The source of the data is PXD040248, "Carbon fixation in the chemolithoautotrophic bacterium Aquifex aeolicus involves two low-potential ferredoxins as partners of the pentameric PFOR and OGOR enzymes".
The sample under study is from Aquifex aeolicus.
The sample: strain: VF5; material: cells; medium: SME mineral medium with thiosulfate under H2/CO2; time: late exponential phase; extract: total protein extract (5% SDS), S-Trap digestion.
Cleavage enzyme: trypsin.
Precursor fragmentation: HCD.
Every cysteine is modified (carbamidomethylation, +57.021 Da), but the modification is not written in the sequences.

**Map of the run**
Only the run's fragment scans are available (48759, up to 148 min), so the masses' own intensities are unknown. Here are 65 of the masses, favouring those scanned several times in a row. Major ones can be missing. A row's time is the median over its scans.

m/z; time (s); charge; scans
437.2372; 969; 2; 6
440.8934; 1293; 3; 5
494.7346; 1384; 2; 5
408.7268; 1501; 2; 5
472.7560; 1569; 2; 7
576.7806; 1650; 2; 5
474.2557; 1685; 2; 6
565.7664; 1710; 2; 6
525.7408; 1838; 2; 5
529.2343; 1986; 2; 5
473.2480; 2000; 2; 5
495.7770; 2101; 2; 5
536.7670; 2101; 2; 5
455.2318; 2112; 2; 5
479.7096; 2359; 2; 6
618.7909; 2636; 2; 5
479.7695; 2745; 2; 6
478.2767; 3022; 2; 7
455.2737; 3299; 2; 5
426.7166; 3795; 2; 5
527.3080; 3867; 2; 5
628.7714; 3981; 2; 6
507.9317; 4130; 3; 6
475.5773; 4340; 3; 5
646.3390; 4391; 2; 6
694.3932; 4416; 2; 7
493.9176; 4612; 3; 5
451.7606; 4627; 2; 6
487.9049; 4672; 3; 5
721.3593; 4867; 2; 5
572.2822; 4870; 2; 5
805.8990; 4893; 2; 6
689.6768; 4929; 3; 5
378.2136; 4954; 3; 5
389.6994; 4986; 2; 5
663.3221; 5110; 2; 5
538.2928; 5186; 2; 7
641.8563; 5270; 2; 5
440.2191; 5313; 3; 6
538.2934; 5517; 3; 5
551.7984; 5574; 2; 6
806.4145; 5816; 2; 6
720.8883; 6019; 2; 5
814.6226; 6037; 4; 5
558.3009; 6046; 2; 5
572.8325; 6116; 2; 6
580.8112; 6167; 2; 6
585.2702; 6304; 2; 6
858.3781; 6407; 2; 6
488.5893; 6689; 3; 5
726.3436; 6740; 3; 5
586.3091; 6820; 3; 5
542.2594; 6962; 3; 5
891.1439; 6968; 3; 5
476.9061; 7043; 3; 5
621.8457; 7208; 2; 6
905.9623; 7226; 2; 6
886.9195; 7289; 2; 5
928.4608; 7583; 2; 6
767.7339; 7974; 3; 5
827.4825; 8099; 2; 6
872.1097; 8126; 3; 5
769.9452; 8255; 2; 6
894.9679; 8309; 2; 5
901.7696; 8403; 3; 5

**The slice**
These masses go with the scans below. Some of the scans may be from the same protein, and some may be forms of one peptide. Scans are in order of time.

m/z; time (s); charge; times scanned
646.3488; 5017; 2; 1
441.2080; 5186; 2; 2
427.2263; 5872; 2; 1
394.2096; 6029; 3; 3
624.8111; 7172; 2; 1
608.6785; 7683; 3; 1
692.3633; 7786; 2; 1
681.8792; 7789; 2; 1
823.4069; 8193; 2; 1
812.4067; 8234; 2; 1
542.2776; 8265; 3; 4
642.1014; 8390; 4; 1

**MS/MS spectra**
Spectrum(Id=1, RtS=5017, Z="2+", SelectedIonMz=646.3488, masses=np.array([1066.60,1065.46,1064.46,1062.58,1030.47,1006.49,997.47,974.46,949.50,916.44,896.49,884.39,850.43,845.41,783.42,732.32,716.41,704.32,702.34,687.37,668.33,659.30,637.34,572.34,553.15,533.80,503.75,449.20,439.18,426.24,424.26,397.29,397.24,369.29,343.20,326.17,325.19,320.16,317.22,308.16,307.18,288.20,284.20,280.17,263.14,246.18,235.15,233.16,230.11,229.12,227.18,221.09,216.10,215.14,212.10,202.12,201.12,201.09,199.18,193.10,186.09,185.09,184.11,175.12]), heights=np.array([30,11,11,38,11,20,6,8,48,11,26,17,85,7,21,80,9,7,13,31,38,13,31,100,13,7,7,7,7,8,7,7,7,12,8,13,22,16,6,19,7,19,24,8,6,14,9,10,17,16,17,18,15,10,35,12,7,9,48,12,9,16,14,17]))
Annotation: y3 +GIK (317.22), y6 +PTG (572.34), y7 +D (687.37), y8 +Y (850.43), y9 +V (949.50), y10 +I (1062.58), b2 +QT (230.11), b3 +I (343.20), b2-18 (212.10), b3-18 (325.19), b3-17 (326.17), b4-18 (424.26), b6-18 (702.34), a2 (202.12), prec-18^2 (637.34), int TGG (216.10), int PTGGI (426.24)
Best hit: QTIVYDPTGGIK
Confidence: confident, 99%
Likely also present: GYVELPPEDM(ox)K (2+, m/z 647.30): b2 (221.09), b3 (320.16), b4 (449.20), y6 (732.32), y7 (845.41)

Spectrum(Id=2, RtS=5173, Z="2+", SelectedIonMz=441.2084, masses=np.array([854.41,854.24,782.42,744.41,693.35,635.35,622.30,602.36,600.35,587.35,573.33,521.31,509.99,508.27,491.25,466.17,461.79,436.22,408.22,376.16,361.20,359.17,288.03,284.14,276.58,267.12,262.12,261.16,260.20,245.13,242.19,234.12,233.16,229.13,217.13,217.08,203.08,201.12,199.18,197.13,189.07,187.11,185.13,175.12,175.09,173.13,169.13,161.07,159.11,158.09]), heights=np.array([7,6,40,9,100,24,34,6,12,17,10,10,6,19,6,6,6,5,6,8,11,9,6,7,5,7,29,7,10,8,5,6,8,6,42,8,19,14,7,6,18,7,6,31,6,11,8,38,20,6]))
Annotation: y1 +R (175.12), y2 +W (361.20), y3 +F (508.27), y4 +N (622.30), y5 +A (693.35), b2 +GM (189.07), y1-17 (158.09), a2 (161.07)
Best hit: GMANFWR
Confidence: confident, 99%

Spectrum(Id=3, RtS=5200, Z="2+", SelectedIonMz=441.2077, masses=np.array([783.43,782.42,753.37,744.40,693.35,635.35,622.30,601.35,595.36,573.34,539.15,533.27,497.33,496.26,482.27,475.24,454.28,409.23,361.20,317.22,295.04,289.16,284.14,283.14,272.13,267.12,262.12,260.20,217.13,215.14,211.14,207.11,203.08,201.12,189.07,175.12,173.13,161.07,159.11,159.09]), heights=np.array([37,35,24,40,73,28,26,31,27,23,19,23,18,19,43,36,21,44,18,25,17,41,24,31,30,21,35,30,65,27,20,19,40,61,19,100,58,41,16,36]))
Same precursor as scan 2 and at about the same time. The peaks in common include that scan's b2, y1, y2, y4 and y5.
Annotation: y1 +R (175.12), y2 +W (361.20), y4 +NF (622.30), y5 +A (693.35), b2 +GM (189.07), a2 (161.07), Imm-W (159.09)
Best hit: GMANFWR
Confidence: fairly confident, 90%

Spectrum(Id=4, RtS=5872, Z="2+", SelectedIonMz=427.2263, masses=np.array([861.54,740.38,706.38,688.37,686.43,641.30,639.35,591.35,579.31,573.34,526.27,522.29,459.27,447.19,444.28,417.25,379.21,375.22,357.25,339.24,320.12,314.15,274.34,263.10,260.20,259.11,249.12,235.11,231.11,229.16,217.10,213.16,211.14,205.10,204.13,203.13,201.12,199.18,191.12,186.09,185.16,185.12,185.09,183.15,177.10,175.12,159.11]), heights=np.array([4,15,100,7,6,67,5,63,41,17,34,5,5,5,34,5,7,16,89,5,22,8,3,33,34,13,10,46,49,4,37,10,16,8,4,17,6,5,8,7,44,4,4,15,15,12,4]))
Annotation: y2 +LK (260.20), y3 +P (357.25), y4 +S (444.28), y5 +F (591.35), y6 +D (706.38), b2 +FD (263.10), y3-18 (339.24), y5-18 (573.34), y6-18 (688.37), a2 (235.11), int PL-28 (183.15), int SP (185.09), int PL (211.14), int DFSP (447.19)
Best hit: FDFSPLK
Confidence: confident, 99%
Likely also present: LVDFGFR (2+, m/z 427.23): y1 (175.12), b2 (213.16), y3 (379.21), y4 (526.27), y5 (641.30), y6 (740.38)

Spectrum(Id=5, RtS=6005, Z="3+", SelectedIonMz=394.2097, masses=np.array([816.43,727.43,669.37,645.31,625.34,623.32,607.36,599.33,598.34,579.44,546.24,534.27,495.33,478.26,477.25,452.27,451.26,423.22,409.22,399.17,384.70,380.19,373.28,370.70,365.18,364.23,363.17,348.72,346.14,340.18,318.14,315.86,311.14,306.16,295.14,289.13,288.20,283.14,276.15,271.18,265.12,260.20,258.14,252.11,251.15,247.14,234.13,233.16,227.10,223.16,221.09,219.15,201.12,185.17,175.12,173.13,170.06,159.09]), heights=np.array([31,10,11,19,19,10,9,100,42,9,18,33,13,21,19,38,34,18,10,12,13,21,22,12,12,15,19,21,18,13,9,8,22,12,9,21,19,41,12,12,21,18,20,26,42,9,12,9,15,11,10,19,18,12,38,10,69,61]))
Annotation: y2 +EK (276.15), y3 +F (423.22), y5 +FV (669.37), y6 +F (816.43), y7^2 +H (477.25), y9^2 +GG (534.27), y2-18 (258.14), b7-18^2 (370.70)
Best hit: IGGHFFVFEK
Confidence: fairly confident, 90%

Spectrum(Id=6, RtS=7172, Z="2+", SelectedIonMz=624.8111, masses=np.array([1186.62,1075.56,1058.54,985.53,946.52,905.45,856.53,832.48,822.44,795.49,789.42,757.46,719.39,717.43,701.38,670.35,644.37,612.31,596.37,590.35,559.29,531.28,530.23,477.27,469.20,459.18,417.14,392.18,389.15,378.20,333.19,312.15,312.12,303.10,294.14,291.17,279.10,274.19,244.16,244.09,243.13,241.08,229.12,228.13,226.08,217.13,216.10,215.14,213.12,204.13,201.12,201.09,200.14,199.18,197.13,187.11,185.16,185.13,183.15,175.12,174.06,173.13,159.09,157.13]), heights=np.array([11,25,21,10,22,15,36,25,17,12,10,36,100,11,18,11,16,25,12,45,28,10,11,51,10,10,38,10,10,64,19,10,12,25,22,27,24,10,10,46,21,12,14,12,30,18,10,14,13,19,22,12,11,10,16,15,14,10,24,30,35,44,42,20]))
Annotation: y2 +GK (204.13), y3 +S (291.17), y4 +S (378.20), y5 +V (477.27), y6 +I (590.35), y7 +E (719.39), y8 +I (832.48), y9 +N (946.52), y10 +E (1075.56), b1 +(ac)-M (174.06), b2 +E (303.10), b3 +N (417.14), b4 +I (530.23), y2-17 (187.11), y7-18 (701.38), y10-17 (1058.54), a3 (389.15)
Best hit: (ac)-MENIEIVSSGK
Confidence: confident, 99%

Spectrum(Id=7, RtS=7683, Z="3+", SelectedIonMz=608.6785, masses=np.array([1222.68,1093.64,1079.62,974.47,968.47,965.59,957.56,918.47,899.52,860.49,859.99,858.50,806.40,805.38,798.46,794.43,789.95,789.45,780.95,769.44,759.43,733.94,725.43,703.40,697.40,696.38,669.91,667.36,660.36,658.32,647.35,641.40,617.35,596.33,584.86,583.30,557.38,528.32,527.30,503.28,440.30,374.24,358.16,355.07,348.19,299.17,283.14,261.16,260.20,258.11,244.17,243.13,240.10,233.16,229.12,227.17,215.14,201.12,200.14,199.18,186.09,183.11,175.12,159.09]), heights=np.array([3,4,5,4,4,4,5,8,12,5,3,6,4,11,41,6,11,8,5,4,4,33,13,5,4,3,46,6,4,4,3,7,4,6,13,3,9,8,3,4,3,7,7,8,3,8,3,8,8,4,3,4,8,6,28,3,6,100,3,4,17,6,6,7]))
Annotation: y2 +LK (260.20), y3 +N (374.24), y4 +E (503.28), y6 +SI (703.40), y8 +PV (899.52), y9^2 +R (528.32), y10^2 +L (584.86), y11^2 +L (641.40), y12^2 +G (669.91), y13^2 +Q (733.94), y14^2 +E (798.46), b2 +DL (229.12), b3 +E (358.16), y13-17^2 (725.43), y14-18^2 (789.45), y14-17^2 (789.95), a2 (201.12), int QG (186.09), int LL-28 (199.18), int LE-28 (215.14), int LL (227.17), int EQ-18 (240.10), int LE (243.13), int EQ (258.11), int QGL (299.17), int GLLR (440.30)
Best hit: DLEQGLLRPVSIENLK
Confidence: confident, 99%
Likely also present: HGIFQLYDWAGNLHR (3+, m/z 609.64): y1 (175.12), b5 (583.30), y5 (596.33), y6 (667.36), b6 (696.38), y8 (968.47), b8 (974.47)

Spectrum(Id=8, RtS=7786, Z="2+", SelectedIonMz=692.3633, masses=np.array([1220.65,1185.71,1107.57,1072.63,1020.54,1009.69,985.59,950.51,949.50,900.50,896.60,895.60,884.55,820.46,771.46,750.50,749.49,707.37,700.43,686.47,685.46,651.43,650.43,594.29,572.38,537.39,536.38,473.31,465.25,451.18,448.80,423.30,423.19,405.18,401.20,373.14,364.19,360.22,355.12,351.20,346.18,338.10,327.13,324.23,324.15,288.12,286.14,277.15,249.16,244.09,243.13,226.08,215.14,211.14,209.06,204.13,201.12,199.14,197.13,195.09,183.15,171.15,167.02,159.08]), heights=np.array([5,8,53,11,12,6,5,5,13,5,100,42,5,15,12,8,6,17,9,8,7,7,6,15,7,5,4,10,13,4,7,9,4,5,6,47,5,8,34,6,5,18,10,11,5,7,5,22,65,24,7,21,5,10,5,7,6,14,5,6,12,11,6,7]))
Annotation: y2 +GK (204.13), y3 +F (351.20), y4 +N (465.25), y5 +E (594.29), y6 +L (707.37), y7 +L (820.46), y8 +E (949.50), y9 +A (1020.54), y10 +S (1107.57), y11 +L (1220.65), b2 +YL (277.15), b3 +S (364.19), b3-18 (346.18), a2 (249.16), int SAE (288.12), int LSAE (401.20)
Best hit: YLSAELLENFGK
Confidence: confident, 99%
Likely also present: ENEIPIIVLNVK (2+, m/z 690.91): b2 (244.09), y3 (360.22), b3 (373.14), y4 (473.31), y5 (572.38), y6 (685.46), y8 (895.60)

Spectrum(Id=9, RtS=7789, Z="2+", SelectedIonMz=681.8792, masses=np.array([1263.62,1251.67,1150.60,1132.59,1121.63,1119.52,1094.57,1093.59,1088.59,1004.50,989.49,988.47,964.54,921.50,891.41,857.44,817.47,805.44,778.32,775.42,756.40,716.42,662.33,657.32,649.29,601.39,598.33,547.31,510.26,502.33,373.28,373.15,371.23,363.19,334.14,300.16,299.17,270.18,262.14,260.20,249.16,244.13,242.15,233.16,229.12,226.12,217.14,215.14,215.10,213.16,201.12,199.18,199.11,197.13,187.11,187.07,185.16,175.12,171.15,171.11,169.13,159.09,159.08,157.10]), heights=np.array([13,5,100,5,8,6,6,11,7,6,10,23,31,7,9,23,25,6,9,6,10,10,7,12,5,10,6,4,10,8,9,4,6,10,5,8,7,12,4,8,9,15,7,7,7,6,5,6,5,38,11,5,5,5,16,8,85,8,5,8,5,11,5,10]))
Annotation: y2 +LK (260.20), y3 +L (373.28), y4 +E (502.33), y5 +V (601.39), y6 +D (716.42), y7 +T (817.47), y8 +F (964.54), y9 +E (1093.59), y10 +G (1150.60), b2 +VL (213.16), b3 +G (270.18), y10-18 (1132.59), a2 (185.16), int GE-28 (159.08), int LG (171.11), int GE (187.07), int DV-28 (187.11), int VE-28 (201.12), int DV (215.10), int VE (229.12), int LGE (300.16), int GEF (334.14)
Best hit: VLGEFTDVELLK
Confidence: confident, 99%
Likely also present: VGSMMTVFFTDK (2+, m/z 681.83): b2 (157.10), b3 (244.13), y2 (262.14), y3 (363.19), y4 (510.26), y5 (657.32), y6 (756.40), y7 (857.44), y9 (1119.52)

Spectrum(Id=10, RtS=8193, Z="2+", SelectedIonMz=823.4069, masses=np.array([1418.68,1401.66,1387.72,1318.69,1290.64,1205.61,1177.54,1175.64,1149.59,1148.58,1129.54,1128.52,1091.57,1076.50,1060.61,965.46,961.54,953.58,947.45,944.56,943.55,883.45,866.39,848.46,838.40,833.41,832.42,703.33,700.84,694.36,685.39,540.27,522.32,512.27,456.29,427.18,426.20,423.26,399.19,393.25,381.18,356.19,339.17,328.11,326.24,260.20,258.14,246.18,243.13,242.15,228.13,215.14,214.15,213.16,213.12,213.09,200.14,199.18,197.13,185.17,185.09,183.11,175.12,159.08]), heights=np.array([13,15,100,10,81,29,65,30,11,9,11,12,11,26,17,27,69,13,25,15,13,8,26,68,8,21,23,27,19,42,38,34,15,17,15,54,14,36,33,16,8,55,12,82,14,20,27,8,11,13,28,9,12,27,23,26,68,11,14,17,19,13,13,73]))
Annotation: y2 +VK (246.18), y3 +F (393.25), y6 +FYE (832.42), y7 +D (947.45), y8 +E (1076.50), y9 +T (1177.54), y11 +QL (1418.68), b2 +NL (228.13), b3 +Q (356.19), y11-17 (1401.66), y11-18^2 (700.84), b3-17 (339.17), a2 (200.14)
Best hit: NLQLTEDFYEFVK
Confidence: confident, 99%

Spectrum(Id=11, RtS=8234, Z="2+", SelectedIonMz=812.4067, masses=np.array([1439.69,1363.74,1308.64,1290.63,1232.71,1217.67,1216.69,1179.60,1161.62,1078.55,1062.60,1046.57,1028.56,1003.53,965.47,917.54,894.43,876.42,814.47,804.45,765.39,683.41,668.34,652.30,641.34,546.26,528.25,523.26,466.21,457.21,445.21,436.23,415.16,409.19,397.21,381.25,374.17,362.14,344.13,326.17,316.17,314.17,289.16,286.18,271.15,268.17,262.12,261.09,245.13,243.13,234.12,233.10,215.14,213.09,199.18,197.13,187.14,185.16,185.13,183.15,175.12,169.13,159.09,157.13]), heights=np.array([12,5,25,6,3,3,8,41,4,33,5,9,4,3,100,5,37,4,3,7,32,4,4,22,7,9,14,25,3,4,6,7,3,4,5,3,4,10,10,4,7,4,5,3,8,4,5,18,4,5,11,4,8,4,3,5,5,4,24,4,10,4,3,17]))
Annotation: y1 +R (175.12), y2 +N (289.16), y3 +F (436.23), y4 +S (523.26), y5 +E (652.30), y6 +L (765.39), y7 +E (894.43), y8 +A (965.47), y9 +I (1078.55), y10 +T (1179.60), y11 +E (1308.64), y12 +M (1439.69), b2 +AL (185.13), b3 +M (316.17), b4 +E (445.21), b5 +T (546.26), y7-18 (876.42), y11-18 (1290.63), b5-18 (528.25), b6-18 (641.34), a2 (157.13), int TI-28 (187.14), int TI-18 (197.13), int TI (215.14), int ME-28 (233.10), int EL (243.13), int LM (245.13), int ME (261.09), int TIA-18 (268.17), int TIA (286.18), int IAE (314.17), int MET-18 (344.13), int MET (362.14), int LME (374.17)
Best hit: ALMETIAELESFNR
Confidence: confident, 99%
Likely also present: NFFGIEISQISIEK (2+, m/z 812.94): b2 (262.12), b3 (409.19), b4 (466.21), y8 (917.54), y9 (1046.57), y12 (1363.74)

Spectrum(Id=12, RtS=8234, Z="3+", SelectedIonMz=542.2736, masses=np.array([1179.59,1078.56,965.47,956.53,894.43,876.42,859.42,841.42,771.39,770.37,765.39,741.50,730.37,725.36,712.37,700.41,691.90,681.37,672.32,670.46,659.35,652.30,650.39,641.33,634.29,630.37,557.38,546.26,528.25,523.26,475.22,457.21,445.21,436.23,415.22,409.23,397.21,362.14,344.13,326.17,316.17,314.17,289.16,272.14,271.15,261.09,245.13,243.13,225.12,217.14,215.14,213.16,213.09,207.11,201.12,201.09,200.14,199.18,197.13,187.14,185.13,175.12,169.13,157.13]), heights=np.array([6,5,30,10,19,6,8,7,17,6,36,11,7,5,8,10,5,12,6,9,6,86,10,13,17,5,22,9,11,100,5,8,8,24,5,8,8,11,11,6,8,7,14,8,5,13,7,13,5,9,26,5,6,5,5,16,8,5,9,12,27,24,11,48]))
Annotation: y1 +R (175.12), y2 +N (289.16), y3 +F (436.23), y4 +S (523.26), y5 +E (652.30), y6 +L (765.39), y7 +E (894.43), y8 +A (965.47), y9 +I (1078.56), y10 +T (1179.59), b2 +AL (185.13), b3 +M (316.17), b4 +E (445.21), b5 +T (546.26), b6 +I (659.35), b7 +A (730.37), b8 +E (859.42), y2-18 (271.15), y2-17 (272.14), y5-18 (634.29), y7-18 (876.42), b5-18 (528.25), b6-18 (641.33), b7-18 (712.37), b8-18 (841.42), a2 (157.13), int TI-28 (187.14), int TI-18 (197.13), int AE (201.09), int TI (215.14), int LM-28 (217.14), int EL-18 (225.12), int EL (243.13), int LM (245.13), int ME (261.09), int IAE (314.17), int MET-18 (344.13), int MET (362.14), int ETIA (415.22), int LMET (475.22)
Best hit: ALMETIAELESFNR picked at isotope +1
Confidence: confident, 99%

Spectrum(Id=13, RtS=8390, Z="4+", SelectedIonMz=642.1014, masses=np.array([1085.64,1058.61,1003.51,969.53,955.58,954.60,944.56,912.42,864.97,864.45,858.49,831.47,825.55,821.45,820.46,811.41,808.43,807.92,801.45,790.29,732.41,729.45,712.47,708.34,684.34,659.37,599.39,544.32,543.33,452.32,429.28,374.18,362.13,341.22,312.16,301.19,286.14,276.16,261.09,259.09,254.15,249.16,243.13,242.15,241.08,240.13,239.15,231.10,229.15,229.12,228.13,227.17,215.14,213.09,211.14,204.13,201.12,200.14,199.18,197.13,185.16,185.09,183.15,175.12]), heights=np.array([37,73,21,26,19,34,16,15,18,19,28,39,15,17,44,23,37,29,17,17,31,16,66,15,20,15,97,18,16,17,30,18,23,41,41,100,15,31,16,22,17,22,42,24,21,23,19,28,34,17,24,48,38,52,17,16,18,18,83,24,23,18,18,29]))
Annotation: y2 +GK (204.13), y3 +P (301.19), y4 +K (429.28), y6 +GI (599.39), y7 +L (712.47), y8 +I (825.55), y9 +E (954.60), y10 +M (1085.64), y10^2 (543.33), y15^2 (807.92), y16^2 +L (864.45), y18^2 +PL (969.53), b2 +EE (259.09), b12^2 (684.34), b2-18 (241.08), b7-18 (820.46), b7-17 (821.45), b18-18^2 (1003.51), a2 (231.10), int LN(deam)G (286.14), int EIM (374.18), int KPLL (452.32)
Best hit: EEIQKPLLN(deam)GDEIMEILGIKPGK
Confidence: fairly confident, 95%

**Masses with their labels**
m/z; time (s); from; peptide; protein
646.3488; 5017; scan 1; QTIVYDPTGGIK; aq_2158
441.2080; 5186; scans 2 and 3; GMANFWR; aq_2158
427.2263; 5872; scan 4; FDFSPLK; aq_2158
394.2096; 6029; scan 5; IGGHFFVFEK; aq_2158
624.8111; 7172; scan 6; (ac)-MENIEIVSSGK; aq_2158
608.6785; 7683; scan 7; DLEQGLLRPVSIENLK; aq_2158
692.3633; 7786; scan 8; YLSAELLENFGK; aq_2158
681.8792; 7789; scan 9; VLGEFTDVELLK; aq_2158
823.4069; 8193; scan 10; NLQLTEDFYEFVK; aq_2158
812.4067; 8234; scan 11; ALMETIAELESFNR; aq_2158
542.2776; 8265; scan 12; ALMETIAELESFNR picked at isotope +1; aq_2158
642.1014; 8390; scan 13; EEIQKPLLN(deam)GDEIMEILGIKPGK; aq_2158

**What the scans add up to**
- Scans 1, 2, 3, 4, 5, 6, 7, 8, 9, 10, 11, 12 and 13: 11 peptides of CC-adding tRNA nucleotidyltransferase (aq_2158, O67911). These scans cover residues 1-11, 78-87, 111-117, 153-180, 197-209, 294-305, 308-319, 396-402, 431-444 and 449-471 of its 512 residues.